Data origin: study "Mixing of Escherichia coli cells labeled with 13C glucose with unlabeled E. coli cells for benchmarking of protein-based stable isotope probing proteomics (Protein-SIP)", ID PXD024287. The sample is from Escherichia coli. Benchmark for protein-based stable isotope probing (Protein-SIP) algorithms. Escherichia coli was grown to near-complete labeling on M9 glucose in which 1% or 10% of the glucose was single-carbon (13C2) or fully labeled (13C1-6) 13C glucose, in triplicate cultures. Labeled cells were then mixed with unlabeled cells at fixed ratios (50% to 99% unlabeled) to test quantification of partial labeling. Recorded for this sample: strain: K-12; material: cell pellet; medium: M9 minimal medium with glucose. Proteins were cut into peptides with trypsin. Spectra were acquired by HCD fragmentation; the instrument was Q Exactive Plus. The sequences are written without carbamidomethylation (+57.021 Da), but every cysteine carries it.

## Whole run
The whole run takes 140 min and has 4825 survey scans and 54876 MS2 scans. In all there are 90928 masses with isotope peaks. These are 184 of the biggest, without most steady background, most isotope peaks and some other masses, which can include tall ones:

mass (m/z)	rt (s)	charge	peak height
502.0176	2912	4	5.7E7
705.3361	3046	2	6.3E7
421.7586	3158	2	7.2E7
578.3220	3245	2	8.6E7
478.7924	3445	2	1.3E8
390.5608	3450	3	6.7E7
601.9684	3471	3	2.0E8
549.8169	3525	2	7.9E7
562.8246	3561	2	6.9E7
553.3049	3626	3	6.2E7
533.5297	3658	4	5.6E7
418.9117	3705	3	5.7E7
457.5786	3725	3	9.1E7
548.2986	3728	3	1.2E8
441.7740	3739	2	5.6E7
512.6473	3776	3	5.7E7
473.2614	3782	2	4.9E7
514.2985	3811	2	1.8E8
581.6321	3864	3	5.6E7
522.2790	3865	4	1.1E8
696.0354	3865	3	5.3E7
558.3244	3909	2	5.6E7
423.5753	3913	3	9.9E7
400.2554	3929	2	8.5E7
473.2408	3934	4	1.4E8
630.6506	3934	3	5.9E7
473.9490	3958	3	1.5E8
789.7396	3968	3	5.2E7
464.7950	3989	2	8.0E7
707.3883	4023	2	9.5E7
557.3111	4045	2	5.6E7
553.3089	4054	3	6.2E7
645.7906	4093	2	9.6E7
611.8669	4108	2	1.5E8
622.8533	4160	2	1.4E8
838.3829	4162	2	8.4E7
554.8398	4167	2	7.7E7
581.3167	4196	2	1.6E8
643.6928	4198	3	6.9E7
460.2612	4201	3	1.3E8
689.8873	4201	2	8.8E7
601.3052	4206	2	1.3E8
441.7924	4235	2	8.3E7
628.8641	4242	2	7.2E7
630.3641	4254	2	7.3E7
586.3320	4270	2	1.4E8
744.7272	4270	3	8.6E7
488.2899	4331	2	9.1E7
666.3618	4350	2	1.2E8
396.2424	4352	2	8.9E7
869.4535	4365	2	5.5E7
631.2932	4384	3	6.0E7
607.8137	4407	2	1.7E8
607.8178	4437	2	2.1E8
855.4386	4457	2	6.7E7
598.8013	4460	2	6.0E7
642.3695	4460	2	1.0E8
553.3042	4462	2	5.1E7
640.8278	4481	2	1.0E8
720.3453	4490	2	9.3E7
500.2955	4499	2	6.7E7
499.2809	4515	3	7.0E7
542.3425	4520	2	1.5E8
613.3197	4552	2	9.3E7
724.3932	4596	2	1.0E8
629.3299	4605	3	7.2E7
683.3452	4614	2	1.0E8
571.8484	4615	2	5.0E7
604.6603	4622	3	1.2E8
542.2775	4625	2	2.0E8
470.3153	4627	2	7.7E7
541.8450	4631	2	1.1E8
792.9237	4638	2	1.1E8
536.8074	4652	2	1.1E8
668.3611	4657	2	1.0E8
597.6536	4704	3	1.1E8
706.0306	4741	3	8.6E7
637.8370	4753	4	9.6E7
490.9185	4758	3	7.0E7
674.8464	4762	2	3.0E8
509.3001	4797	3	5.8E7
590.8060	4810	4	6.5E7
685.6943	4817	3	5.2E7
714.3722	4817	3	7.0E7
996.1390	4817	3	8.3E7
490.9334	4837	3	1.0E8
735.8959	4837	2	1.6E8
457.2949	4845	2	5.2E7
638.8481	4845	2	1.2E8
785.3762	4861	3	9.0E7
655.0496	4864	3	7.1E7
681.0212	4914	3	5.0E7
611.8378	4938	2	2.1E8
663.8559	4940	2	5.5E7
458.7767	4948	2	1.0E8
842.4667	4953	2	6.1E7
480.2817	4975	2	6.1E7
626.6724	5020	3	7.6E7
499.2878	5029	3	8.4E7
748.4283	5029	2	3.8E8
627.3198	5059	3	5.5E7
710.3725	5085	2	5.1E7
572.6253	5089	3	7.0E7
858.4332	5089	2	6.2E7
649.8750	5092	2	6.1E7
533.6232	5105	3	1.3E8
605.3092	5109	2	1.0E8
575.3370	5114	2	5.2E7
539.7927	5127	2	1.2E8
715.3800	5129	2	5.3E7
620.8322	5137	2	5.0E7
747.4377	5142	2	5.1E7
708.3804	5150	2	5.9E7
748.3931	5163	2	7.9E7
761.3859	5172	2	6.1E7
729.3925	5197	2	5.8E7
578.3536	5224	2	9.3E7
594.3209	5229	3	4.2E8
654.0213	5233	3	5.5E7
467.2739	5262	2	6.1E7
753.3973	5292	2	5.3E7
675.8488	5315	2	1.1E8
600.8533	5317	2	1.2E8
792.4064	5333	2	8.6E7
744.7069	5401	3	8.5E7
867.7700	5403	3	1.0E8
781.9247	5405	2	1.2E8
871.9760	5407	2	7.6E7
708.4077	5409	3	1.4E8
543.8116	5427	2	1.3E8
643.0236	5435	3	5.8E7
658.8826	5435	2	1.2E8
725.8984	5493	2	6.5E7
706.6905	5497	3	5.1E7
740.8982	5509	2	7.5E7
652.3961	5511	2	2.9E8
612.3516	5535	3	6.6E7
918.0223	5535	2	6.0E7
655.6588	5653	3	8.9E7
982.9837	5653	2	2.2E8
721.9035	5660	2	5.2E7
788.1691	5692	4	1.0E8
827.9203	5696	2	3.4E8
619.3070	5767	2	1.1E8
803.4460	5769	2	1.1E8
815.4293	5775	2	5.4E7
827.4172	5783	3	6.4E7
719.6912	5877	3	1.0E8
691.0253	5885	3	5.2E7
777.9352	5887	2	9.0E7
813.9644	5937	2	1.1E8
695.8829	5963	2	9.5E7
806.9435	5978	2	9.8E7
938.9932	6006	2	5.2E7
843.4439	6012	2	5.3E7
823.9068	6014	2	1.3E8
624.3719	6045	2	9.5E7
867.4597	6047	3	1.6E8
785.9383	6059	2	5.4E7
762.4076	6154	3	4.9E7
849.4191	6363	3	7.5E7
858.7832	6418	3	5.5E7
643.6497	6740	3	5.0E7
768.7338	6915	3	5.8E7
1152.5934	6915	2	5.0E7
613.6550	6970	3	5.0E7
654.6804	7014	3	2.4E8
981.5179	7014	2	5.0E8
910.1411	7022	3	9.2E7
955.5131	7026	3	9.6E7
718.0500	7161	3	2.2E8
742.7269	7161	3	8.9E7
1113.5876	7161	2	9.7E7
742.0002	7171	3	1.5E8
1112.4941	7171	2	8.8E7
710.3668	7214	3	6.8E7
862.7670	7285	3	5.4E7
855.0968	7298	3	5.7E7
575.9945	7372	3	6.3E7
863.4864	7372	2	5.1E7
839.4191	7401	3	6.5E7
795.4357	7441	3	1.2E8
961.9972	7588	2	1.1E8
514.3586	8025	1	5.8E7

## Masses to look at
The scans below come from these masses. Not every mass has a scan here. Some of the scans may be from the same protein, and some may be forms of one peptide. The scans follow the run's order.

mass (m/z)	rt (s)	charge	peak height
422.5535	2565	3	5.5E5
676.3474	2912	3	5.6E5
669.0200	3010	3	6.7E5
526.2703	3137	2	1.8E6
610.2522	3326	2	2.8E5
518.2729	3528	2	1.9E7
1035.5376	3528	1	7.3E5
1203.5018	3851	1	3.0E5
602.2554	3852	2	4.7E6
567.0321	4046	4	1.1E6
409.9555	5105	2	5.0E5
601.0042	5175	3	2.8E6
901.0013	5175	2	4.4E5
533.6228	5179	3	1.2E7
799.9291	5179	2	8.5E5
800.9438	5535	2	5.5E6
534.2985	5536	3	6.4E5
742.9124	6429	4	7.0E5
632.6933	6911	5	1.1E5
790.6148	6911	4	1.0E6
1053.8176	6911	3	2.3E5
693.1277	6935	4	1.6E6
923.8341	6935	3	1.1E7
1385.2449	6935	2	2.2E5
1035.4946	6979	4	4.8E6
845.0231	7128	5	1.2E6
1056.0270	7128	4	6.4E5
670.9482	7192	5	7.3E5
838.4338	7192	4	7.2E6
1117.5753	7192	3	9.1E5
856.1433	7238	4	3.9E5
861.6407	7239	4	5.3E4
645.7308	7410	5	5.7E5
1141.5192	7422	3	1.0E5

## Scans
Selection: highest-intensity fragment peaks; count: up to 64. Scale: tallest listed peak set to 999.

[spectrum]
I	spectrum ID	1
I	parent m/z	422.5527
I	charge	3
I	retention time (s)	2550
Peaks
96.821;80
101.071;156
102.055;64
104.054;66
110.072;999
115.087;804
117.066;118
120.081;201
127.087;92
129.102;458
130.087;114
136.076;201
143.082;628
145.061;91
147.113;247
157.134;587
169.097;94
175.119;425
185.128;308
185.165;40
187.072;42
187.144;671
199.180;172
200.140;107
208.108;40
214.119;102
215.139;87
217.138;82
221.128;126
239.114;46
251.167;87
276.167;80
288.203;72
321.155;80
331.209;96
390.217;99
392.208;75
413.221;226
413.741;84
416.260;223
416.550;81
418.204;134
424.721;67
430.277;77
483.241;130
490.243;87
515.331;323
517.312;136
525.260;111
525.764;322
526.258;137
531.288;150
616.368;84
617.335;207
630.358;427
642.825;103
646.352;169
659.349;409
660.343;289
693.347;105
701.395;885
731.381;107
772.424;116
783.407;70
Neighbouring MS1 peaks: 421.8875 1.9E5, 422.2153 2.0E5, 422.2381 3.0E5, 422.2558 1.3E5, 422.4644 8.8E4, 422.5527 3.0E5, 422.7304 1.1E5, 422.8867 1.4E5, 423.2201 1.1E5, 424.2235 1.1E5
Identified fragments: y1 175.119 | y2 276.167 | y4 517.312 | y5 646.352 | y6 783.407 | y6^2+ 392.208 | b2 239.114 | b4 483.241 | prec-H2O^3+ 416.550 | immonium Q 101.071 | immonium E 102.055 | immonium M 104.054 | immonium H 110.072
Best hit: HTMIHEQITR
Conf.: very strong
From: Citrate synthase (gltA, P0ABH7)
Likely interfering peptide: AAADVQLR/2 at m/z 422.24, with b2 143.082 | b3 214.119 | y2 288.203 | y3 416.260 | y4 515.331 | y5 630.358 | y6 701.395

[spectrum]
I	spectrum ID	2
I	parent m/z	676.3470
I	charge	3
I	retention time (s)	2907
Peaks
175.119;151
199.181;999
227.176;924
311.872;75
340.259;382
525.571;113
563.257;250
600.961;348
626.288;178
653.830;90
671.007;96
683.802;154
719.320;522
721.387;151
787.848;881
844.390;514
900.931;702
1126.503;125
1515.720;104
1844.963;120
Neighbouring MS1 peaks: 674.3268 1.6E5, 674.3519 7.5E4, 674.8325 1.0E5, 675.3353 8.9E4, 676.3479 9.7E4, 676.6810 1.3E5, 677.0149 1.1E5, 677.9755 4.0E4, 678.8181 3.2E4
Identified fragments: y1 175.119 | y7 721.387 | y11^2+ 626.288 | y12^2+ 683.802 | y13^2+ 719.320 | y14^2+ 787.848 | y15^2+ 844.390 | y16^2+ 900.931 | y16^3+ 600.961 | b2 227.176 | b3 340.259 | b11^2+ 653.830 | a2 199.181
Best hit: ILILHADHEQNASTSTVR + a sodium ion in place of a proton (+21.982 Da) (site open)
Conf.: weak
From: Citrate synthase (gltA, P0ABH7), if the peptide is right

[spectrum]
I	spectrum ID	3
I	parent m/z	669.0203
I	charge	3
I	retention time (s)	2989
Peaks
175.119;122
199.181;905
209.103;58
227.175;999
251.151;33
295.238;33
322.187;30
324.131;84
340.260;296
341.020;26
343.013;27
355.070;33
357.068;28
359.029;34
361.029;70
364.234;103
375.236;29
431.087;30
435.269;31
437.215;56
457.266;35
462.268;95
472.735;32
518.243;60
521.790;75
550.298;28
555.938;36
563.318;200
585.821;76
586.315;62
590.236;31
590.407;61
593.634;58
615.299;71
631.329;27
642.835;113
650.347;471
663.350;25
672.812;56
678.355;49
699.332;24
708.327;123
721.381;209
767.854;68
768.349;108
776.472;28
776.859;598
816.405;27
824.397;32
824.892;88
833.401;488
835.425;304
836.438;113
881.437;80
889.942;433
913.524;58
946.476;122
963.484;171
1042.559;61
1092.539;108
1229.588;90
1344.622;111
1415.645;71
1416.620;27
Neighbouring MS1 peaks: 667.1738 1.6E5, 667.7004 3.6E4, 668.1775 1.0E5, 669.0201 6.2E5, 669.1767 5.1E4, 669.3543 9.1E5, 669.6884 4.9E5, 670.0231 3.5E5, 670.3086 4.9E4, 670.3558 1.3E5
Identified fragments: y1 175.119 | y3 375.236 | y4 462.268 | y5 563.318 | y6 650.347 | y7 721.381 | y8 835.425 | y9 963.484 | y10 1092.539 | y11 1229.588 | y11^2+ 615.299 | y12 1344.622 | y12^2+ 672.812 | y13 1415.645 | y13^2+ 708.327 | y14^2+ 776.859 | y15^2+ 833.401 | y15^3+ 555.938 | y16^2+ 889.942 | y16^3+ 593.634 | y17^2+ 946.476 | y17^3+ 631.329 | b2 227.175 | b3 340.260 | b5 590.407 | b7 776.472 | b8 913.524 | b8^2+ 457.266 | b9 1042.559 | b9^2+ 521.790 | b10^2+ 585.821 | b11^2+ 642.835 | b12^2+ 678.355 | y13-H2O^2+ 699.332 | y14-H2O^2+ 767.854 | y14-NH3^2+ 768.349 | y15-H2O^2+ 824.397 | y15-NH3^2+ 824.892 | y16-NH3^2+ 881.437 | a2 199.181 | prec-NH3^3+ 663.350 | int(HA) 209.103 | int(LH) 251.151 | int(LHA) 322.187 | int(HAD) 324.131 | int(ILH) 364.234 | int(ILHA) 435.269 | int(LHAD) 437.215
Best hit: ILILHADHEQNASTSTVR
Conf.: very strong
From: Citrate synthase (gltA, P0ABH7)

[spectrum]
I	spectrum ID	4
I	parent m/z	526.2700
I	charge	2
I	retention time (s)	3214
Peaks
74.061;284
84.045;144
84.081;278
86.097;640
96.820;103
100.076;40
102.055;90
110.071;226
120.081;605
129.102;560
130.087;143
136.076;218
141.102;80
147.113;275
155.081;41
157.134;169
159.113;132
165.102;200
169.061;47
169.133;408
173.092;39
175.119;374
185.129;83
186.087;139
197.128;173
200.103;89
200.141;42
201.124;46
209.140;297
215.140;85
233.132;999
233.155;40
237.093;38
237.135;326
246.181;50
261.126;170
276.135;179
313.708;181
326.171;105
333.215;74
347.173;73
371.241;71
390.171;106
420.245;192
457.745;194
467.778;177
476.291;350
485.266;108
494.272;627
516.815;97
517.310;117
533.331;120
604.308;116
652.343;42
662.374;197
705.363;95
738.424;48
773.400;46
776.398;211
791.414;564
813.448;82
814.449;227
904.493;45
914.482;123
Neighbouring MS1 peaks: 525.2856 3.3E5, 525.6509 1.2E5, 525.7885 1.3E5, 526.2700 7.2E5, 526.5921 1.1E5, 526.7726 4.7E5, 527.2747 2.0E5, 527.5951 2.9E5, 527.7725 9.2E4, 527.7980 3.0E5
Identified fragments: y1 147.113 | y2 246.181 | y3 333.215 | y4 420.245 | y5 533.331 | y6 662.374 | y7 791.414 | y8 904.493 | b2 261.126 | b3 390.171 | y1-H2O 129.102 | y1-NH3 130.087 | y7-H2O 773.400 | b2-CH4SO 197.128 | b3-CH4SO 326.171 | a2 233.132 | prec-CH4SO^2+ 494.272 | immonium E-H2O 84.045 | immonium K-NH3 84.081 | immonium L/I 86.097 | immonium E 102.055
Best hit: M[Oxidation]LEEISSVK
Conf.: very strong
From: Citrate synthase (gltA, P0ABH7)

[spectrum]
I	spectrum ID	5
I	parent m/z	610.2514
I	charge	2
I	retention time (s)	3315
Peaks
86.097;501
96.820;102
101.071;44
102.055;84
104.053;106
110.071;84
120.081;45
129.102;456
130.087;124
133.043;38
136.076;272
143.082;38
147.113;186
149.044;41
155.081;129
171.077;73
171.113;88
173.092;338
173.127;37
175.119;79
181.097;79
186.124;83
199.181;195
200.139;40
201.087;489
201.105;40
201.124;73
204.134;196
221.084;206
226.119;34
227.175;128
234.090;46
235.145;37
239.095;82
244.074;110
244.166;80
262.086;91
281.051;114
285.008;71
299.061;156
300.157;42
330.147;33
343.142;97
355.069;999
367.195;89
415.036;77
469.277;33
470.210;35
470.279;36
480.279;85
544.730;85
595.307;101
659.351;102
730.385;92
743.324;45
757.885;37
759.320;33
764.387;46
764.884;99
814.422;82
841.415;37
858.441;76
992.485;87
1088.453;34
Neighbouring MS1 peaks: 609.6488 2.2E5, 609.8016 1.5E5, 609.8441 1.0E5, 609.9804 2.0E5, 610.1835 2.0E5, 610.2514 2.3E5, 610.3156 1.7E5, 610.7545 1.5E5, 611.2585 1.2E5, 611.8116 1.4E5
Identified fragments: y1 147.113 | y3 470.210 | y6 743.324 | y9 1088.453 | y9^2+ 544.730 | b3 330.147 | y1-H2O 129.102 | y1-NH3 130.087 | a2 201.105 | immonium M 104.053 | immonium C(cam) 133.043 | immonium Y 136.076
Best hit: MPTM[Oxidation]AAMCYK
Conf.: moderate
Alternative assignments: MPTMAAM[Oxidation]CYK [very weak]
Same sequence; the site is what is uncertain.
From: Citrate synthase (gltA, P0ABH7)

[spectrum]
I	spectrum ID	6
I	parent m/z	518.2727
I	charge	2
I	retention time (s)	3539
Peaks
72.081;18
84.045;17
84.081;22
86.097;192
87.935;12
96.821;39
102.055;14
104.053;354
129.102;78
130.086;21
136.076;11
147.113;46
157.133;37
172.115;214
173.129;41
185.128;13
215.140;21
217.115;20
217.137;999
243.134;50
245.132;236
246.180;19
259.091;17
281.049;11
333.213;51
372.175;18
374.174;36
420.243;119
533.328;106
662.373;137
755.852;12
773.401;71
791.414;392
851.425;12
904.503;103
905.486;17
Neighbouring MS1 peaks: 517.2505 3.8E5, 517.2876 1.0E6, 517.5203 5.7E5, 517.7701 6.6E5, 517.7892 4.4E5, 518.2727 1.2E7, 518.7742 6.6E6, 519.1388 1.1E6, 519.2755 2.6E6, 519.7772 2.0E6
Against scan 4, the neutral mass is about 15.99 Da lighter. The peaks in common include that scan's y1, y2, y3, y4, y5, y6, y7 and y8. Moved by the same mass: scan 4's b2 to 245.132, b3 to 374.174.
Identified fragments: y1 147.113 | y2 246.180 | y3 333.213 | y4 420.243 | y5 533.328 | y6 662.373 | y7 791.414 | y8 904.503 | b2 245.132 | b3 374.174 | y1-H2O 129.102 | y1-NH3 130.086 | y7-H2O 773.401 | a2 217.137 | int(LE-CO) 215.140 | int(LE) 243.134 | int(EE) 259.091 | int(LEE) 372.175 | immonium V 72.081 | immonium E-H2O 84.045 | immonium K-NH3 84.081 | immonium L/I 86.097 | immonium E 102.055 | immonium M 104.053
Best hit: MLEEISSVK
Conf.: very strong
From: Citrate synthase (gltA, P0ABH7)

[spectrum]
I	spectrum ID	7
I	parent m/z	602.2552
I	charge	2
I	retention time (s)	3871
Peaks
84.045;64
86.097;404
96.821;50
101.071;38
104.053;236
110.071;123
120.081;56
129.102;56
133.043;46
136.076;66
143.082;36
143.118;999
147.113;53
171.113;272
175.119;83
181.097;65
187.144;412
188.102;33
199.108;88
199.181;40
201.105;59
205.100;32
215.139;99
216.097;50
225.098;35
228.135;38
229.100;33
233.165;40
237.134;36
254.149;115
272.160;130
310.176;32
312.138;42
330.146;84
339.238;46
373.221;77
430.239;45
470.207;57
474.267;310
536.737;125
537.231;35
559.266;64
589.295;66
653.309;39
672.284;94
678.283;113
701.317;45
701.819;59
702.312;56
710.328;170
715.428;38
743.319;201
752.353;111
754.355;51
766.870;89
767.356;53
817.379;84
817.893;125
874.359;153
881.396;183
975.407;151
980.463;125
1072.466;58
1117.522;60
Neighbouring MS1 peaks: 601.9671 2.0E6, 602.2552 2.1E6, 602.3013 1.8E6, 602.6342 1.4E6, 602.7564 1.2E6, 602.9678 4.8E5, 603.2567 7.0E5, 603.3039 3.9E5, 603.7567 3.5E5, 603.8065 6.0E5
Identified fragments: y1 147.113 | y2 310.176 | y3 470.207 | y5 672.284 | y6 743.319 | y7 874.359 | y8 975.407 | y9 1072.466 | y9^2+ 536.737 | b2 229.100 | b3 330.146 | y1-H2O 129.102 | b3-H2O 312.138 | a2 201.105 | immonium M 104.053 | immonium C(cam) 133.043 | immonium Y 136.076
Best hit: MPTMAAMCYK
Conf.: very strong
From: Citrate synthase (gltA, P0ABH7)
Likely interfering peptide: GITINTSHVEYDTPTR/3 at m/z 601.97, with b2 171.113 | y1 175.119 | b3 272.160 | y3 373.221 | y4 474.267 | y5 589.295 | y6 752.353 | y7 881.396 | y8 980.463 | y9 1117.522

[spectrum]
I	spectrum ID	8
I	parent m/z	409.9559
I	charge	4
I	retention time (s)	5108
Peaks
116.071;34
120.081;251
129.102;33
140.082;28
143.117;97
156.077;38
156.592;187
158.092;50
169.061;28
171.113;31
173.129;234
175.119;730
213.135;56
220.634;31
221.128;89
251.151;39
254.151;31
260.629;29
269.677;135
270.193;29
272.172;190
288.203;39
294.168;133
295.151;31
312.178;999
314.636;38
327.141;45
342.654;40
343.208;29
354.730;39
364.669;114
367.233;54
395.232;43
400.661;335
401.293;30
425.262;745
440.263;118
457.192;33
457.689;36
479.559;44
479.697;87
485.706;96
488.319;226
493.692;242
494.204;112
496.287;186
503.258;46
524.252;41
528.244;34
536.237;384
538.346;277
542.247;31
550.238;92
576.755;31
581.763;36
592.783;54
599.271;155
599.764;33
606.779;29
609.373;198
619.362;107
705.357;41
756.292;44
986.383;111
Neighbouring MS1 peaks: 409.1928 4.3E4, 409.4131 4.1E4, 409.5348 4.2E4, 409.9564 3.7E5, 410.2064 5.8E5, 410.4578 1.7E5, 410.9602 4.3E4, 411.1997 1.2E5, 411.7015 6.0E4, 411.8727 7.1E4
Identified fragments: y1 175.119 | y2 312.178 | y2^2+ 156.592 | y3 425.262 | y3^2+ 213.135 | y4 538.346 | y4^2+ 269.677 | y6^2+ 354.730 | y9^2+ 524.252 | y10^2+ 581.763 | b9 986.383 | y1-NH3 158.092 | y2-H2O 294.168 | y2-NH3 295.151 | int(GI-CO) 143.117 | int(GI) 171.113 | int(LH) 251.151 | immonium F 120.081
Best hit: ITFIDGDEGILLHR and a calcium ion in place of two protons (+37.947 Da), position not fixed by the fragments
Conf.: strong
From: Citrate synthase (gltA, P0ABH7)

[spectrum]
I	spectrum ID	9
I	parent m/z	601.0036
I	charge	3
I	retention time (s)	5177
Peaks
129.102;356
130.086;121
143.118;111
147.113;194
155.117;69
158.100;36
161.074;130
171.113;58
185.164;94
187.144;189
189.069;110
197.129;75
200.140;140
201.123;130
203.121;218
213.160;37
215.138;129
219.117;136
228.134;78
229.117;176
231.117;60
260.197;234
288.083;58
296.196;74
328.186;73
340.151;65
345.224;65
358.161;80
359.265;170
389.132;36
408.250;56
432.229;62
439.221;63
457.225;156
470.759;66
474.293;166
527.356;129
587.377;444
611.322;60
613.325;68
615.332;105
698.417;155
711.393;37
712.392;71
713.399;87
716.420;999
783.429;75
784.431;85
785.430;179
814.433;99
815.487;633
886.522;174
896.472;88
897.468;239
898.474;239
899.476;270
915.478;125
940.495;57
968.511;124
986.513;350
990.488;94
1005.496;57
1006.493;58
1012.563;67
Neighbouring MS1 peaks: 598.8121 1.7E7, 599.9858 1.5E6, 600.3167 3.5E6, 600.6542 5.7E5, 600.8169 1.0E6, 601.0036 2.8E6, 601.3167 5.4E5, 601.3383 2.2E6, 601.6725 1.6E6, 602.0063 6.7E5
Identified fragments: y1 147.113 | y2 260.197 | y3 359.265 | y4 474.293 | y5 587.377 | y6 716.420 | y7 815.487 | y7^2+ 408.250 | y8 886.522 | b2 200.140 | b5 527.356 | b8 814.433 | b9 915.478 | b10 986.513 | y1-H2O 129.102 | y1-NH3 130.086 | b3-NH3 296.196 | b9-H2O 897.468 | b10-H2O 968.511 | int(AV-CO) 143.118 | int(AV) 171.113 | int(VL-CO) 185.164 | int(LT-CO) 187.144 | int(LT-H2O) 197.129 | int(LN[Deamidated]-CO) 201.123 | int(VL) 213.160 | int(LT) 215.138 | int(LN[Deamidated]) 229.117 | int(N[Deamidated]GD) 288.083 | int(LDV) 328.186 | int(ELD-H2O) 340.151 | int(ELD) 358.161 | int(N[Deamidated]GDT) 389.132 | b9-H2O M+1 898.474 | b9-H2O M+2 899.476
Best hit: AKLTLN[Deamidated]GDTAVELDVLK
Conf.: strong
From: Citrate synthase (gltA, P0ABH7)

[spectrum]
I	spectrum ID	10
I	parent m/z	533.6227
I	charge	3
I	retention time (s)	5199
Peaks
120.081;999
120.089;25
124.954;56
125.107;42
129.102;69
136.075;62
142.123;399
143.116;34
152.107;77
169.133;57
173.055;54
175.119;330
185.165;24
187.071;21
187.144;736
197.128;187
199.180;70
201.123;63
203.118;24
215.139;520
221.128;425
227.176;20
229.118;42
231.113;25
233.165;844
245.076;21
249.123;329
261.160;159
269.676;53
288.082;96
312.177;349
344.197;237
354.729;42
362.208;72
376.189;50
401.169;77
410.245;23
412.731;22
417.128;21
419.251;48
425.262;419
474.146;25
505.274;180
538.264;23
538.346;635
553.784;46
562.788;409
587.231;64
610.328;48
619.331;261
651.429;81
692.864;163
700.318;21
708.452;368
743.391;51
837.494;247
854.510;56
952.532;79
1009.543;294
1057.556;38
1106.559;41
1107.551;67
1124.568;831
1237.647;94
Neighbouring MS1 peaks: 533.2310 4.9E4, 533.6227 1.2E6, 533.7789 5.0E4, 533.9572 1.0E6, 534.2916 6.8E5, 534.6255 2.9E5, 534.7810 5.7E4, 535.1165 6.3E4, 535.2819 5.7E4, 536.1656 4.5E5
Against scan 8, the neutral mass is about 37.95 Da lighter. Recurring here: scan 8's y1, y2, y3, y4, y4^2+ and y6^2+. Shifted by that mass, divided by the ion's charge: that scan's y9^2+ to 505.274, y10^2+ to 562.788.
Identified fragments: y1 175.119 | y2 312.177 | y3 425.262 | y4 538.346 | y4^2+ 269.676 | y5 651.429 | y6 708.452 | y6^2+ 354.729 | y7 837.494 | y7^2+ 419.251 | y9 1009.543 | y9^2+ 505.274 | y10 1124.568 | y10^2+ 562.788 | y11 1237.647 | y11^2+ 619.331 | y12^2+ 692.864 | y13^2+ 743.391 | b2 215.139 | b3 362.208 | y4-NH3^2+ 261.160 | y7-H2O^2+ 410.245 | y10-H2O 1106.559 | y10-NH3 1107.551 | y10-H2O^2+ 553.784 | y11-H2O^2+ 610.328 | b2-H2O 197.128 | b3-H2O 344.197 | a2 187.144 | int(DG) 173.055 | int(EG) 187.071 | int(IL-CO) 199.180 | int(ID-CO) 201.123 | int(TF-CO) 221.128 | int(IL) 227.176 | int(ID) 229.118 | int(TF-H2O) 231.113 | int(DE) 245.076 | int(TF) 249.123 | int(DGD) 288.082 | int(FID) 376.189 | int(IDGD) 401.169 | int(DGDE) 417.128 | immonium F 120.081
Best hit: ITFIDGDEGILLHR
Conf.: very strong
From: Citrate synthase (gltA, P0ABH7)

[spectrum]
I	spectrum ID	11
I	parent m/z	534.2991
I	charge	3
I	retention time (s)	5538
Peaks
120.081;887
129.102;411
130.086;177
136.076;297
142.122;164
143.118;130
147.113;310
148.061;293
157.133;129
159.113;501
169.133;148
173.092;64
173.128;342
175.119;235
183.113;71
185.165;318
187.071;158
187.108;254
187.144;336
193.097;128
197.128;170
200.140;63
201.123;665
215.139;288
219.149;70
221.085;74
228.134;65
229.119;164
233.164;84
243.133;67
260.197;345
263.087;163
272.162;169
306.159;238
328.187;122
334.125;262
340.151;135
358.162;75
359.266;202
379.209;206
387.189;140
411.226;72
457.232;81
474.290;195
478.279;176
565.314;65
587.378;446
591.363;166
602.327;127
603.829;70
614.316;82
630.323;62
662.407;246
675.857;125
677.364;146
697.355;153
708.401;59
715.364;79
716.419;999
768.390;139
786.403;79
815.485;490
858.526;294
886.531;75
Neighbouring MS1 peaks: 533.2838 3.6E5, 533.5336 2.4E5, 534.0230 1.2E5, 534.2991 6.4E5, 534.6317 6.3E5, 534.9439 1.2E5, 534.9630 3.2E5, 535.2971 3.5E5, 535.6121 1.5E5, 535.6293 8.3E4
Relative to scan 9, this peptide measures about 200.11 Da lighter. Recurring here: that scan's y1, y2, y3, y4, y5, y6, y7 and y8. Moved by the same mass: scan 9's b8 to 614.316 (b6 here), b9 to 715.364 (b7 here), b10 to 786.403 (b8 here).
Identified fragments: y1 147.113 | y2 260.197 | y3 359.266 | y4 474.290 | y5 587.378 | y6 716.419 | y7 815.485 | y8 886.531 | b2 215.139 | b6 614.316 | b7 715.364 | b8 786.403 | y1-H2O 129.102 | y1-NH3 130.086 | b2-H2O 197.128 | b7-H2O 697.355 | b8-H2O 768.390 | a2 187.144 | int(TAV) 272.162 | int(LDV) 328.187 | int(ELD-H2O) 340.151 | int(ELD) 358.162 | int(VELD) 457.232
Best hit: LTLNGDTAVELDVLK
Conf.: very strong
From: Citrate synthase (gltA, P0ABH7)
Likely interfering peptide: SVAEAANTPVALVFGR/3 at m/z 534.63, with y1 175.119 | b2 187.108 | y3 379.209 | b4 387.189 | y4 478.279 | y5 591.363 | y8 858.526

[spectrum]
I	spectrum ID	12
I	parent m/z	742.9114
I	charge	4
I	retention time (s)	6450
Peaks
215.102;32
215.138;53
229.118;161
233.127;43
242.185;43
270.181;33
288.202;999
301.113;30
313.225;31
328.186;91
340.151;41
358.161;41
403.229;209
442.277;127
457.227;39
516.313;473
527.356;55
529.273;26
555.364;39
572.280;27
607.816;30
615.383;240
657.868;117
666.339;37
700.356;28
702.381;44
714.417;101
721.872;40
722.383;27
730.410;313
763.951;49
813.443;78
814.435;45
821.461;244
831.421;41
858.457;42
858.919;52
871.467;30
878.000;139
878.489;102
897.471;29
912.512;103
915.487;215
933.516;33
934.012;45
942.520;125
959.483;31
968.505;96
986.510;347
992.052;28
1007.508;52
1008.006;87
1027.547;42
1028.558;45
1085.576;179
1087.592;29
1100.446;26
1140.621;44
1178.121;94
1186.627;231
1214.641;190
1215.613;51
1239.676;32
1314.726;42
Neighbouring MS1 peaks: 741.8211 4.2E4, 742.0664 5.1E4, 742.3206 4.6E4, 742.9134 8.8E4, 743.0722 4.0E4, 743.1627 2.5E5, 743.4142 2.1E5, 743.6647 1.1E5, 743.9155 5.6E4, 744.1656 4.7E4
Compared with scan 9, the neutral mass is about 1167.63 Da heavier. Shared peaks include that scan's b5, b8, b9 and b10. Moved by the same mass, divided by the ion's charge: that scan's y1 to 1314.726 (y12 here), y7^2+ to 992.052 (y18^2+ here).
Identified fragments: y2 288.202 | y3 403.229 | y4 516.313 | y5 615.383 | y6 730.410 | y7 858.457 | y9 1028.558 | y11 1186.627 | y12 1314.726 | y12^2+ 657.868 | y13^2+ 714.417 | y14^2+ 763.951 | y15^2+ 821.461 | y16^2+ 878.000 | y17^2+ 942.520 | y18^2+ 992.052 | b3 313.225 | b5 527.356 | b8 814.435 | b9 915.487 | b10 986.510 | b11 1085.576 | b12 1214.641 | b12^2+ 607.816 | b14^2+ 721.872 | y17-H2O^2+ 933.516 | y17-NH3^2+ 934.012 | b9-H2O 897.471 | b10-H2O 968.505 | int(DV) 215.102 | int(LT) 215.138 | int(LN[Deamidated]) 229.118 | int(KL) 242.185 | int(GQD) 301.113 | int(LDV) 328.186 | int(ELD-H2O) 340.151 | int(ELD) 358.161 | int(VELD) 457.227
Best hit: AKLTLN[Deamidated]GDTAVELDVLKGTLGQDVIDIR
Conf.: strong
From: Citrate synthase (gltA, P0ABH7)

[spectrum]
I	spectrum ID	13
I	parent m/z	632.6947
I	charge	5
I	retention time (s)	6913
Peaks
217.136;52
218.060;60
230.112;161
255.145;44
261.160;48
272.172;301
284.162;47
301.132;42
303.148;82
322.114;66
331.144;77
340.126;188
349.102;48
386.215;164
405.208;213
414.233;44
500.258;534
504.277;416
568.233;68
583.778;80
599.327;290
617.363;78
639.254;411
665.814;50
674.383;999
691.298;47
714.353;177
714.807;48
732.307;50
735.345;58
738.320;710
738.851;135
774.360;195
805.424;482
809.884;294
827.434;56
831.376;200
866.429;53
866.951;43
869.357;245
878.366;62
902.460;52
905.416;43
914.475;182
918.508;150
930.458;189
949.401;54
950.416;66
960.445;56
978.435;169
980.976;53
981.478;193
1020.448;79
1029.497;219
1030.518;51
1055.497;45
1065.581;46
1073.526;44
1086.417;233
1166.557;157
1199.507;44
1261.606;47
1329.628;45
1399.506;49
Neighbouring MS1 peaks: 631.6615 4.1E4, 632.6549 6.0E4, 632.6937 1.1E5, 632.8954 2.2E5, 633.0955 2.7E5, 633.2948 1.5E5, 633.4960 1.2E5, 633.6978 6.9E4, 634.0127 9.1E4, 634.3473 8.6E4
Identified fragments: y2 272.172 | y3 386.215 | y4 500.258 | y5 599.327 | y6 714.353 | y7 827.434 | y8 914.475 | y9 1029.497 | y10 1166.557 | y10^2+ 583.778 | y11 1329.628 | y12^2+ 738.851 | y13^2+ 774.360 | y14^2+ 809.884 | y15^2+ 866.429 | y17^2+ 930.458 | y18^2+ 980.976 | b3 340.126 | b6 639.254 | b7 738.320 | b8 869.357 | b10 1086.417 | b11 1199.507 | b14^2+ 714.807 | y2-NH3 255.145 | b3-H2O 322.114 | int(CG) 218.060 | int(TGA) 230.112 | int(YH) 301.132 | int(CGI) 331.144 | int(MCG) 349.102
Best hit: DSHPMAVMCGITGALAAFYHDSLDVNNPR
Conf.: very strong
From: Citrate synthase (gltA, P0ABH7)

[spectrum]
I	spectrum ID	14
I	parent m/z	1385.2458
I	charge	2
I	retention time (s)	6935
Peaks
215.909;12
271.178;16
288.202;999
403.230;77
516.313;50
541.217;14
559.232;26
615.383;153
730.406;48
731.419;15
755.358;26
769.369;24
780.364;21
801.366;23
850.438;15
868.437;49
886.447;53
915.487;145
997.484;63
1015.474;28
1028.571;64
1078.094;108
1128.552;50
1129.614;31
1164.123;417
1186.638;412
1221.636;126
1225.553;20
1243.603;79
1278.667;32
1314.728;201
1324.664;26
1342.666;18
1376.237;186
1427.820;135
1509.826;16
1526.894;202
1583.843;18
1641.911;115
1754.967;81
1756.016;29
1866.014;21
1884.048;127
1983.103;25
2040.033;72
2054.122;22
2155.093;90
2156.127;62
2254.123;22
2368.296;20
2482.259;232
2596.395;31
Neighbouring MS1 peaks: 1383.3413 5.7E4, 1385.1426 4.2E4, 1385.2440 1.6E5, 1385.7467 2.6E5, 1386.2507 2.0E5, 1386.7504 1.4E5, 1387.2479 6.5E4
Compared with scan 12, this peptide measures about 199.14 Da lighter. Recurring here: that scan's y2, y3, y4, y5, y6, y9, y11 and y12. Moved by the same mass: scan 12's b11 to 886.447 (b9 here).
Identified fragments: y2 288.202 | y3 403.230 | y4 516.313 | y5 615.383 | y6 730.406 | y8 915.487 | y9 1028.571 | y10 1129.614 | y11 1186.638 | y12 1314.728 | y13 1427.820 | y14 1526.894 | y15 1641.911 | y17 1884.048 | y18 1983.103 | y19 2054.122 | y20^2+ 1078.094 | y22^2+ 1164.123 | y23^2+ 1221.636 | b9 886.447 | b12 1243.603 | b13 1342.666 | b15 1583.843 | b21 2155.093 | b24 2482.259 | y2-NH3 271.178 | y17-H2O 1866.014 | b8-H2O 769.369 | b9-H2O 868.437 | b10-H2O 997.484 | b13-H2O 1324.664 | prec-H2O^2+ 1376.237
Best hit: LTLN[Deamidated]GDTAVELDVLKGTLGQDVIDIR
Conf.: very strong
From: Citrate synthase (gltA, P0ABH7)

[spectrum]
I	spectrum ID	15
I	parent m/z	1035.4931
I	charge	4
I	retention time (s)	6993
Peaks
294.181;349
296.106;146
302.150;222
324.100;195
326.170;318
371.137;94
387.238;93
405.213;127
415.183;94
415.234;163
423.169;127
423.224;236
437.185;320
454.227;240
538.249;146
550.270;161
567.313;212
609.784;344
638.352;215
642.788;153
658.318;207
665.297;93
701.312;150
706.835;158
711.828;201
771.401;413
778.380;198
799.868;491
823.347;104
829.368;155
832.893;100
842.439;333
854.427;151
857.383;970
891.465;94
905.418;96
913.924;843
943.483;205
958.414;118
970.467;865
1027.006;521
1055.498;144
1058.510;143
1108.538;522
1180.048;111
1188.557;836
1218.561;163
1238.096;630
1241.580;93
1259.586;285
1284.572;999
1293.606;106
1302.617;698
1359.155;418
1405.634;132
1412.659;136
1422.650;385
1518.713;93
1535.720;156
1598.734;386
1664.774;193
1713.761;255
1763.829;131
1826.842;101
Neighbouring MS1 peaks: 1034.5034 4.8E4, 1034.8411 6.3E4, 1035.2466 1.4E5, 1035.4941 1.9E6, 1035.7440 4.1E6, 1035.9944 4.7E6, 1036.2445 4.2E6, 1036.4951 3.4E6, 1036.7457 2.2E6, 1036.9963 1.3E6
Identified fragments: y2 294.181 | y3 423.224 | y4 538.249 | y5 701.312 | y6 829.368 | y7 958.414 | y10 1284.572 | y10^2+ 642.788 | y11 1412.659 | y11^2+ 706.835 | y13 1598.734 | y13^2+ 799.868 | y14 1713.761 | y14^2+ 857.383 | y15 1826.842 | y15^2+ 913.924 | y16^2+ 970.467 | y17^2+ 1027.006 | y18^2+ 1108.538 | y19^2+ 1188.557 | y20^2+ 1238.096 | y21^2+ 1302.617 | y22^2+ 1359.155 | b3 302.150 | b4 415.234 | b6 658.318 | b7 771.401 | b8 842.439 | b9 943.483 | b10 1058.510 | b12 1259.586 | b13 1422.650 | b14 1535.720 | b15 1664.774 | b16 1763.829 | y3-H2O 405.213 | y15-NH3^2+ 905.418 | y19-NH3^2+ 1180.048 | y21-H2O^2+ 1293.606 | b12-H2O 1241.580 | b13-NH3 1405.634 | b14-NH3 1518.713 | a4 387.238 | int(CY-CO) 296.106 | int(CY) 324.100 | int(PID) 326.170 | int(LN[Deamidated]GE) 415.183 | int(VCY) 423.169 | int(CYI) 437.185 | int(PIDQ) 454.227 | int(CYIL) 550.270 | int(PIDQL) 567.313 | int(PIDQLA) 638.352
Best hit: GFPIDQLATDSNYLEVCYILLN[Deamidated]GEKPTQEQYDEFK
Conf.: very strong
From: Citrate synthase (gltA, P0ABH7)

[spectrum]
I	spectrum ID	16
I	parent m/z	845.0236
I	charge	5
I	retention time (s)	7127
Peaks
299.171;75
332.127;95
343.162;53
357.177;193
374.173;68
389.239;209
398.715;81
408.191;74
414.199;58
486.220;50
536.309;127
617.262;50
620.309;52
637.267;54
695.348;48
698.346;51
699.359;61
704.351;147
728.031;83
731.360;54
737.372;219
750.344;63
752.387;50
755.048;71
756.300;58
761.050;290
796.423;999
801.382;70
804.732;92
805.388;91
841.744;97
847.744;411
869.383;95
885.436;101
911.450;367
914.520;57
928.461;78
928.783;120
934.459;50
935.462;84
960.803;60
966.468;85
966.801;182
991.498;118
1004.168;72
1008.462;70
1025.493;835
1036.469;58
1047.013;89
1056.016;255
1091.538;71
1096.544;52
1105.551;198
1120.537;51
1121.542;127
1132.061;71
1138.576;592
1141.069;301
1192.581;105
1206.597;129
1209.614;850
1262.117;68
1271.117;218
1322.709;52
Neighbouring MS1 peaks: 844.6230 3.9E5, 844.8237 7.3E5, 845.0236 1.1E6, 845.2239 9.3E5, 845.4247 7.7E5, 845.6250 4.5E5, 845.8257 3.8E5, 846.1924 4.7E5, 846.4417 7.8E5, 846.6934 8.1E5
Identified fragments: y3 389.239 | y4 536.309 | y6 796.423 | y6^2+ 398.715 | y7 911.450 | y8 1025.493 | y9 1138.576 | y10 1209.614 | y11 1322.709 | b6 756.300 | b7 869.383 | b10^2+ 620.309 | b17^2+ 991.498 | b18^2+ 1056.016 | b18^3+ 704.351 | b19^2+ 1105.551 | b19^3+ 737.372 | b20^2+ 1141.069 | b20^3+ 761.050 | b21^2+ 1206.597 | b21^3+ 804.732 | b22^2+ 1271.117 | b22^3+ 847.744 | b23^3+ 885.436 | b24^3+ 928.461 | b25^3+ 966.468 | b26^3+ 1004.168 | y8-NH3 1008.462 | y9-NH3 1121.542 | y10-NH3 1192.581 | b18-H2O^2+ 1047.013 | b19-H2O^2+ 1096.544 | b20-H2O^2+ 1132.061 | b22-H2O^2+ 1262.117 | int(NIA) 299.171 | int(AME) 332.127 | int(LND) 343.162 | int(LEN) 357.177 | int(MEL) 374.173 | int(PYF) 408.191 | int(ALND) 414.199 | int(ELEN) 486.220 | b25^3+ M+1 966.801
Best hit: ETCHEVLKELGTKDDLLEVAMELENIALNDPYFIEK selected as M+2
Conf.: very strong
From: Citrate synthase (gltA, P0ABH7)

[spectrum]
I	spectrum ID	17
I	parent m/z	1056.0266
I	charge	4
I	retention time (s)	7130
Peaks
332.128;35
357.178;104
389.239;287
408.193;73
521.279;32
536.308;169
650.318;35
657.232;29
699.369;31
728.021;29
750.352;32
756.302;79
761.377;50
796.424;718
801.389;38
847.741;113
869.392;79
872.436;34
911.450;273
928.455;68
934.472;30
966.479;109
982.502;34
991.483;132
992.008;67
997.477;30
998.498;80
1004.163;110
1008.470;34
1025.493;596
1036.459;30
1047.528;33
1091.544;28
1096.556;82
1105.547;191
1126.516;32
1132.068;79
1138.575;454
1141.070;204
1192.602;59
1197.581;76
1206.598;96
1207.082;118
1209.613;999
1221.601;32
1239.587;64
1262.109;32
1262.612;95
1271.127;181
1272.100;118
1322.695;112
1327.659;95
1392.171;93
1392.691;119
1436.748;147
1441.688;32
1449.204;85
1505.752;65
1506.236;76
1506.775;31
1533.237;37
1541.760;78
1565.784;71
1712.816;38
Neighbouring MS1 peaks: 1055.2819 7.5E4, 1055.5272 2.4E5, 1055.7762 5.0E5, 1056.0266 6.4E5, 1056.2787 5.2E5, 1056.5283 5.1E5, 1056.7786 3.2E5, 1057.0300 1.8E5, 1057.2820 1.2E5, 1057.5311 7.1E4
Identified fragments: y3 389.239 | y4 536.308 | y5 699.369 | y6 796.424 | y7 911.450 | y8 1025.493 | y9 1138.575 | y10 1209.613 | y11 1322.695 | y12 1436.748 | y13 1565.784 | b5 657.232 | b6 756.302 | b7 869.392 | b8 997.477 | b9 1126.516 | b10 1239.587 | b17^2+ 991.483 | b19^2+ 1105.547 | b20^2+ 1141.070 | b21^2+ 1206.598 | b22^2+ 1271.127 | b22^3+ 847.741 | b23^2+ 1327.659 | b24^2+ 1392.171 | b24^3+ 928.455 | b25^2+ 1449.204 | b25^3+ 966.479 | b26^2+ 1505.752 | b26^3+ 1004.163 | y8-NH3 1008.470 | y10-NH3 1192.602 | b10-H2O 1221.601 | b17-H2O^2+ 982.502 | b19-H2O^2+ 1096.556 | b20-H2O^2+ 1132.068 | b21-H2O^2+ 1197.581 | b22-H2O^2+ 1262.109 | b22-NH3^2+ 1262.612 | int(AME) 332.128 | int(LEN) 357.178 | int(PYF) 408.193 | int(PYFI) 521.279 | int(PYFIE) 650.318
Best hit: ETCHEVLKELGTKDDLLEVAMELENIALNDPYFIEK selected as M+2
Conf.: very strong
From: Citrate synthase (gltA, P0ABH7)

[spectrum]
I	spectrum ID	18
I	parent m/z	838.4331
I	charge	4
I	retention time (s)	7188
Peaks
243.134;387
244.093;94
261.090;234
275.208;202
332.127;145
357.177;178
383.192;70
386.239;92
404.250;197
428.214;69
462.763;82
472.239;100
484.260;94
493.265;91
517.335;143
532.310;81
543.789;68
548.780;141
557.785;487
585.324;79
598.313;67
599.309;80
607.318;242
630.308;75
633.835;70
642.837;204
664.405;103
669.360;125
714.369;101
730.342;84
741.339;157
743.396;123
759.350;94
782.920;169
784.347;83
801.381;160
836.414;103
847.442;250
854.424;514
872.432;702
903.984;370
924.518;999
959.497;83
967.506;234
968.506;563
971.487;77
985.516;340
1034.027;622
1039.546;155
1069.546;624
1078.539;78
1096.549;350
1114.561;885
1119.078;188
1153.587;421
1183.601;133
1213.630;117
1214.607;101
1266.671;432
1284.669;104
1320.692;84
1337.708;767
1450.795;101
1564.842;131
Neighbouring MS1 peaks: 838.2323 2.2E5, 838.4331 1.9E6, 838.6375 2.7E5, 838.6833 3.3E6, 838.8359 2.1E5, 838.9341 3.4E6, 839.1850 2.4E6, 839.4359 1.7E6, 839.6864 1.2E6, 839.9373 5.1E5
Identified fragments: y2 275.208 | y3 404.250 | y4 517.335 | y5 664.405 | y7 924.518 | y7^2+ 462.763 | y8 1039.546 | y9 1153.587 | y10 1266.671 | y10^2+ 633.835 | y11 1337.708 | y11^2+ 669.360 | y12 1450.795 | y13 1564.842 | y13^2+ 782.920 | y14^2+ 847.442 | y15^2+ 903.984 | y16^2+ 968.506 | y17^2+ 1034.027 | y18^2+ 1069.546 | y19^2+ 1119.078 | y20^2+ 1183.601 | b2 243.134 | b7 759.350 | b8 872.432 | b9 985.516 | b9^2+ 493.265 | b10 1114.561 | b10^2+ 557.785 | b11 1213.630 | b11^2+ 607.318 | b12 1284.669 | b12^2+ 642.837 | y3-H2O 386.239 | y11-NH3 1320.692 | y16-H2O^2+ 959.497 | b4-H2O 383.192 | b7-H2O 741.339 | b8-H2O 854.424 | b9-H2O 967.506 | b10-H2O 1096.549 | b10-H2O^2+ 548.780 | b11-H2O^2+ 598.313 | int(EN) 244.093 | int(ME) 261.090 | int(AME) 332.127 | int(LEN) 357.177 | int(ENIA) 428.214 | int(KDDL) 472.239
Best hit: ELGTKDDLLEVAMELENIALNDPYFIEKK
Conf.: very strong
From: Citrate synthase (gltA, P0ABH7)

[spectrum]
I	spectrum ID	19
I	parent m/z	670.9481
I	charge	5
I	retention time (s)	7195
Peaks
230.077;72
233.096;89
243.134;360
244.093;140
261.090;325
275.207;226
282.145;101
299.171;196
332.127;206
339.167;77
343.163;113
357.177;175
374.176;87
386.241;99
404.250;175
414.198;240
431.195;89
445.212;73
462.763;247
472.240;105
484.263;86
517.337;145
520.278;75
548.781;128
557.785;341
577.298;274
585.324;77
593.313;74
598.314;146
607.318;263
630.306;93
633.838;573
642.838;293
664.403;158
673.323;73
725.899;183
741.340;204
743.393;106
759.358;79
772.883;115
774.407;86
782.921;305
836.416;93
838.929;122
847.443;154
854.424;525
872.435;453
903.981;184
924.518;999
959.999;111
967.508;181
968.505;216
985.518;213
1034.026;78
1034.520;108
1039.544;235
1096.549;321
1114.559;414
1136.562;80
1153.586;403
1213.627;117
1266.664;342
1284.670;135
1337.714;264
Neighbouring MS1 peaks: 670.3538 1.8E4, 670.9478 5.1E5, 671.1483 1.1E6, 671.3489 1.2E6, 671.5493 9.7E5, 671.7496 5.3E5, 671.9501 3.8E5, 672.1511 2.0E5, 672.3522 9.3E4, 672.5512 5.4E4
Same neutral mass as scan 18, in a different charge state and at about the same time. Recurring here: scan 18's y10, y10^2+, y11, y13^2+, y14^2+, y15^2+, y16^2+ and y17^2+.
Identified fragments: y2 275.207 | y3 404.250 | y4 517.337 | y5 664.403 | y7 924.518 | y7^2+ 462.763 | y8 1039.544 | y8^2+ 520.278 | y9 1153.586 | y9^2+ 577.298 | y10 1266.664 | y10^2+ 633.838 | y11 1337.714 | y12^2+ 725.899 | y13^2+ 782.921 | y14^2+ 847.443 | y15^2+ 903.981 | y16^2+ 968.505 | y17^2+ 1034.026 | b2 243.134 | b7 759.358 | b8 872.435 | b9 985.518 | b10 1114.559 | b10^2+ 557.785 | b11 1213.627 | b11^2+ 607.318 | b12 1284.670 | b12^2+ 642.838 | b14^2+ 772.883 | y3-H2O 386.241 | y9-NH3 1136.562 | y13-NH3^2+ 774.407 | y14-NH3^2+ 838.929 | y16-NH3^2+ 959.999 | b3-H2O 282.145 | b7-H2O 741.340 | b8-H2O 854.424 | b9-H2O 967.508 | b10-H2O 1096.549 | b10-H2O^2+ 548.781 | b11-H2O^2+ 598.314 | b19-NH3^2+ 1034.520 | int(ND) 230.077 | int(ME-CO) 233.096 | int(EN) 244.093 | int(ME) 261.090 | int(NIA) 299.171 | int(AME) 332.127 | int(LEN-H2O) 339.167 | int(LND) 343.163 | int(LEN) 357.177 | int(MEL) 374.176 | int(ALND) 414.198 | int(EVAM) 431.195 | int(AMEL) 445.212 | int(KDDL) 472.240
Best hit: ELGTKDDLLEVAMELENIALNDPYFIEKK
Conf.: very strong
From: Citrate synthase (gltA, P0ABH7)

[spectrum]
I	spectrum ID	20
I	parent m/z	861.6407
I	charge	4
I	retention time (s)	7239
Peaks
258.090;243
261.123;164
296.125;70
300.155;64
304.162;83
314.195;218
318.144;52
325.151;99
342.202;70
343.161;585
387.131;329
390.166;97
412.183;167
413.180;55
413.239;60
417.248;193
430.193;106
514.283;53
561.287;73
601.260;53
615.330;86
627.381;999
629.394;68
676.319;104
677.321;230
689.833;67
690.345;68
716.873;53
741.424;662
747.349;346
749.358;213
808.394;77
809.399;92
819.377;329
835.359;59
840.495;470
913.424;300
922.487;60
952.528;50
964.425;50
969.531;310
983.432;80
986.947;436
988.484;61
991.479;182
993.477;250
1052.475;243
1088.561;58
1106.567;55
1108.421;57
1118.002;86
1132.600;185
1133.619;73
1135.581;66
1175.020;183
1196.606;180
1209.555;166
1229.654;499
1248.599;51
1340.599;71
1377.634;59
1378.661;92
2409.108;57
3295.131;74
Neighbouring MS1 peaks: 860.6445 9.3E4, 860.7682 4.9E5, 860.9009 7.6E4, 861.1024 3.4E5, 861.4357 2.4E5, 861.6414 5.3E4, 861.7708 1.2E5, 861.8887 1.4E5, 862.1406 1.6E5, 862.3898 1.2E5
Identified fragments: y2 304.162 | y3 417.248 | y5 627.381 | y5^2+ 314.195 | y6 741.424 | y7 840.495 | y8 969.531 | y9 1132.600 | y10 1229.654 | y10^2+ 615.330 | y13^2+ 819.377 | y15^2+ 913.424 | y16^2+ 986.947 | y17^2+ 1052.475 | y18^2+ 1118.002 | y19^2+ 1175.020 | b3 343.161 | b4 430.193 | b8 835.359 | b11 1209.555 | b12 1340.599 | b3-H2O 325.151 | b4-H2O 412.183 | b9-H2O 964.425 | int(PC) 258.090 | int(PY) 261.123 | int(PYE) 390.166
Best hit: NDLSYAGNFLNMMFSTPCEPYEVNPILER with a sodium ion in place of a proton (+21.982 Da) (unlocalised)
Conf.: strong
From: Citrate synthase (gltA, P0ABH7)

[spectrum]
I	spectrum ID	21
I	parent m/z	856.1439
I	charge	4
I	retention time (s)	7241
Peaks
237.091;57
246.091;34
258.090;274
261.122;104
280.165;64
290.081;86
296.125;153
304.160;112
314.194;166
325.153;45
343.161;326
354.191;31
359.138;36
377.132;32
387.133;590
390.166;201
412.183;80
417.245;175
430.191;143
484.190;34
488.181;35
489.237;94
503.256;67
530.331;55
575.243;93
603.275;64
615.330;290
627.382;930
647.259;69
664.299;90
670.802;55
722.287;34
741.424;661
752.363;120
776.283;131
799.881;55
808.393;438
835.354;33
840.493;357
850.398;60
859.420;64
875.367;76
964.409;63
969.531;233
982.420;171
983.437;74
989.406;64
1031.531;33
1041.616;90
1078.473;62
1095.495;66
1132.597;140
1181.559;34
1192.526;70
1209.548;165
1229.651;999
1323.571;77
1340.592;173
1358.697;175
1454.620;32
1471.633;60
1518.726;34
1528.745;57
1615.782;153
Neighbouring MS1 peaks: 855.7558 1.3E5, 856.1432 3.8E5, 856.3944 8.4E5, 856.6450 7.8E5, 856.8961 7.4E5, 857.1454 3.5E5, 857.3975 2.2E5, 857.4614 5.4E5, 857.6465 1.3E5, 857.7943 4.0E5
Against scan 20, the neutral mass is about 21.99 Da lighter. The peaks in common include scan 20's y5, y5^2+, y6, y7, y8, y9, y10 and y10^2+. Shifted by that mass, divided by the ion's charge: scan 20's y13^2+ to 808.393.
Identified fragments: y2 304.160 | y3 417.245 | y4 530.331 | y5 627.382 | y5^2+ 314.194 | y6 741.424 | y7 840.493 | y8 969.531 | y9 1132.597 | y10 1229.651 | y10^2+ 615.330 | y11 1358.697 | y12 1518.726 | y13 1615.782 | y13^2+ 808.393 | b3 343.161 | b4 430.191 | b6 664.299 | b8 835.354 | b9 982.420 | b11 1209.548 | b12 1340.592 | b13 1471.633 | y13-NH3^2+ 799.881 | y14-NH3^2+ 850.398 | b3-H2O 325.153 | b4-H2O 412.183 | b5-H2O 575.243 | b6-NH3 647.259 | b9-H2O 964.409 | b10-NH3 1078.473 | b11-NH3 1192.526 | b12-NH3 1323.571 | b13-NH3 1454.620 | a11 1181.559 | int(NM) 246.091 | int(PC) 258.090 | int(PY) 261.122 | int(CE) 290.081 | int(TPC) 359.138 | int(NMM) 377.132 | int(PCE) 387.133 | int(EPY) 390.166 | int(TPCE) 488.181 | int(PYEV) 489.237 | int(PYEVN) 603.275
Best hit: NDLSYAGNFLNMMFSTPCEPYEVNPILER
Conf.: very strong
From: Citrate synthase (gltA, P0ABH7)

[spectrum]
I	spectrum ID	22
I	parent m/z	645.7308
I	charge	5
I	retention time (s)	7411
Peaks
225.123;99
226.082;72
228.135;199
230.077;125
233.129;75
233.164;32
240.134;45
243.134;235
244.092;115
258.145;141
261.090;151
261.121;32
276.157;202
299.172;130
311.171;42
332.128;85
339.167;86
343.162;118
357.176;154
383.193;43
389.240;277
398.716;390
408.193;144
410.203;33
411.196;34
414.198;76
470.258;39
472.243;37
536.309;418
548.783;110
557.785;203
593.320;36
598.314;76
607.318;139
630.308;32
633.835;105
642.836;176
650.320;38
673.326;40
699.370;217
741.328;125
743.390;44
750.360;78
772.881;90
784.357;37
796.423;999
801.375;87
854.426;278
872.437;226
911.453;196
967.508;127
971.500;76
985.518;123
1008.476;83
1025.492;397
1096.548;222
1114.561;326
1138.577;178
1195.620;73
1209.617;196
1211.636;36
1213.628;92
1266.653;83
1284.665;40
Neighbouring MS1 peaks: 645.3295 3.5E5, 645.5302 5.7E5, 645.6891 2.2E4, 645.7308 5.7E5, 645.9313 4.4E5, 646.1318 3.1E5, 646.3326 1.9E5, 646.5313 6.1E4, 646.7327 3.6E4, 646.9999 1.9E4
Identified fragments: y2 276.157 | y3 389.240 | y4 536.309 | y5 699.370 | y6 796.423 | y6^2+ 398.716 | y7 911.453 | y8 1025.492 | y9 1138.577 | y10 1209.617 | b2 243.134 | b8 872.437 | b9 985.518 | b10 1114.561 | b10^2+ 557.785 | b11 1213.628 | b11^2+ 607.318 | b12 1284.665 | b12^2+ 642.836 | b14^2+ 772.881 | y2-H2O 258.145 | y8-NH3 1008.476 | b2-H2O 225.123 | b4-H2O 383.193 | b8-H2O 854.426 | b9-H2O 967.508 | b10-H2O 1096.548 | b10-H2O^2+ 548.783 | b11-H2O 1195.620 | b11-H2O^2+ 598.314 | b12-H2O 1266.653 | b12-H2O^2+ 633.835 | int(EN-H2O) 226.082 | int(NI) 228.135 | int(ND) 230.077 | int(EN) 244.092 | int(ME) 261.090 | int(NIA) 299.172 | int(AME) 332.128 | int(LEN-H2O) 339.167 | int(LND) 343.162 | int(LEN) 357.176 | int(PYF) 408.193 | int(ALND) 414.198 | int(LENI) 470.258 | int(KDDL) 472.243 | int(PYFIE) 650.320
Best hit: ELGTKDDLLEVAMELENIALNDPYFIEK selected as M+2
Conf.: very strong
From: Citrate synthase (gltA, P0ABH7)

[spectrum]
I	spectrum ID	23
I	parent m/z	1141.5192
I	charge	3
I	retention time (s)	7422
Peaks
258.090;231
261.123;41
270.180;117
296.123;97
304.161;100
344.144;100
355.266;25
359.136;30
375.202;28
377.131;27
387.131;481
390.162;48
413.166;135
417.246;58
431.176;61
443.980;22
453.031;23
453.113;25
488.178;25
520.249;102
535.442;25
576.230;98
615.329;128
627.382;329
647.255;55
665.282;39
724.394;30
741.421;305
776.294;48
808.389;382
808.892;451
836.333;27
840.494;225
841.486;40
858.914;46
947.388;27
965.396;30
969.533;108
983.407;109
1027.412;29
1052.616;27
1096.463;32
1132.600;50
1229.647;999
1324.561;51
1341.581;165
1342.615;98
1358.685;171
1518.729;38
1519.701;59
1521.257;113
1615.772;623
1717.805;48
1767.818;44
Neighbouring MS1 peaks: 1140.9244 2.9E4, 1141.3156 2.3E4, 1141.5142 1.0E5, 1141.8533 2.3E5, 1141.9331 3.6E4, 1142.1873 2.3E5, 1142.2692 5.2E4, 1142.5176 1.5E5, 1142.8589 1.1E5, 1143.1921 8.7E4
Relative to scan 21, this peptide measures about 0.99 Da heavier. The peaks in common include that scan's y8, y9, y10, y10^2+, y11, y12, y13 and y13^2+. Shifted by that mass: that scan's b3 to 344.144, b4 to 431.176, b6 to 665.282, b8 to 836.333, b9 to 983.407.
Identified fragments: y2 304.161 | y3 417.246 | y5 627.382 | y6 741.421 | y7 840.494 | y8 969.533 | y9 1132.600 | y10 1229.647 | y10^2+ 615.329 | y11 1358.685 | y12 1518.729 | y13 1615.772 | y13^2+ 808.389 | y14^2+ 858.914 | b3 344.144 | b4 431.176 | b6 665.282 | b8 836.333 | b9 983.407 | b12 1341.581 | y6-NH3 724.394 | y22-NH3^2+ 1342.615 | b4-H2O 413.166 | b5-H2O 576.230 | b9-H2O 965.396 | b12-NH3 1324.561 | int(PC) 258.090 | int(PY) 261.123 | int(TPC) 359.136 | int(NFL) 375.202 | int(NMM) 377.131 | int(PCE) 387.131 | int(EPY) 390.162 | int(TPCE) 488.178 | int(PCEPYE) 776.294 | y13^2+ M+1 808.892
Best hit: N[Deamidated]DLSYAGNFLNMMFSTPCEPYEVNPILER
Conf.: very strong
From: Citrate synthase (gltA, P0ABH7)

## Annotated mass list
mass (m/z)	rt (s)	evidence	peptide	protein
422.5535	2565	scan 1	HTMIHEQITR	gltA
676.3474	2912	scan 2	ILILHADHEQNASTSTVR and a sodium ion in place of a proton (+21.982 Da), position not fixed by the fragments (only a guess)	gltA, if the peptide is right
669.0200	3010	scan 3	ILILHADHEQNASTSTVR	gltA
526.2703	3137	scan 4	M[Oxidation]LEEISSVK	gltA
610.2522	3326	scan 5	MPTM[Oxidation]AAMCYK (site uncertain)	gltA
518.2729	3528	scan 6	MLEEISSVK	gltA
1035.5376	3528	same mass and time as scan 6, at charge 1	MLEEISSVK	gltA
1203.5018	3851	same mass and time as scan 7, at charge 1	MPTMAAMCYK	gltA
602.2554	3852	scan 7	MPTMAAMCYK	gltA
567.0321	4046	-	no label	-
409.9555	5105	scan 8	ITFIDGDEGILLHR, carrying a calcium ion in place of two protons (+37.947 Da) at an undetermined site	gltA
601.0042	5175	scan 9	AKLTLN[Deamidated]GDTAVELDVLK	gltA
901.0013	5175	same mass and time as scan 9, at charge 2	AKLTLN[Deamidated]GDTAVELDVLK	gltA
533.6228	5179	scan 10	ITFIDGDEGILLHR	gltA
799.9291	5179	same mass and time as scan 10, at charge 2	ITFIDGDEGILLHR	gltA
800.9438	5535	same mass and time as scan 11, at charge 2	LTLNGDTAVELDVLK	gltA
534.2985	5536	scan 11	LTLNGDTAVELDVLK	gltA
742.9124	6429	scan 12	AKLTLN[Deamidated]GDTAVELDVLKGTLGQDVIDIR	gltA
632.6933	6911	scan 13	DSHPMAVMCGITGALAAFYHDSLDVNNPR	gltA
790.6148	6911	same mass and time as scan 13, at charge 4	DSHPMAVMCGITGALAAFYHDSLDVNNPR	gltA
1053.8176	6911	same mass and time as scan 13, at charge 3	DSHPMAVMCGITGALAAFYHDSLDVNNPR	gltA
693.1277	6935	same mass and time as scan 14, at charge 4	LTLN[Deamidated]GDTAVELDVLKGTLGQDVIDIR	gltA
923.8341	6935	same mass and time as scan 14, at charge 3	LTLN[Deamidated]GDTAVELDVLKGTLGQDVIDIR	gltA
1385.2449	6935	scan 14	LTLN[Deamidated]GDTAVELDVLKGTLGQDVIDIR	gltA
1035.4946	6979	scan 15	GFPIDQLATDSNYLEVCYILLN[Deamidated]GEKPTQEQYDEFK	gltA
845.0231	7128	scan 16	ETCHEVLKELGTKDDLLEVAMELENIALNDPYFIEK selected as M+2	gltA
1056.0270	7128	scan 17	ETCHEVLKELGTKDDLLEVAMELENIALNDPYFIEK selected as M+2	gltA
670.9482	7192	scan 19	ELGTKDDLLEVAMELENIALNDPYFIEKK	gltA
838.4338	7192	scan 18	ELGTKDDLLEVAMELENIALNDPYFIEKK	gltA
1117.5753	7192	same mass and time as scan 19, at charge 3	ELGTKDDLLEVAMELENIALNDPYFIEKK	gltA
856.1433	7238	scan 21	NDLSYAGNFLNMMFSTPCEPYEVNPILER	gltA
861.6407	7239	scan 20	NDLSYAGNFLNMMFSTPCEPYEVNPILER + a sodium ion in place of a proton (+21.982 Da) (site open)	gltA
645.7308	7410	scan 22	ELGTKDDLLEVAMELENIALNDPYFIEK selected as M+2	gltA
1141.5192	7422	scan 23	N[Deamidated]DLSYAGNFLNMMFSTPCEPYEVNPILER	gltA

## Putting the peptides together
- Scans 1, 3, 4, 5, 6, 7, 8, 9, 10, 11, 12, 13, 14, 15, 16, 17, 18, 19, 20, 21, 22 and 23: 15 peptides of Citrate synthase (gltA, P0ABH7). These scans cover residues 6-33, 57-105, 111-120, 128-156, 169-178, 190-218, 223-240, 275-283 and 321-357 of its 427 residues. Scan 2 may belong here too.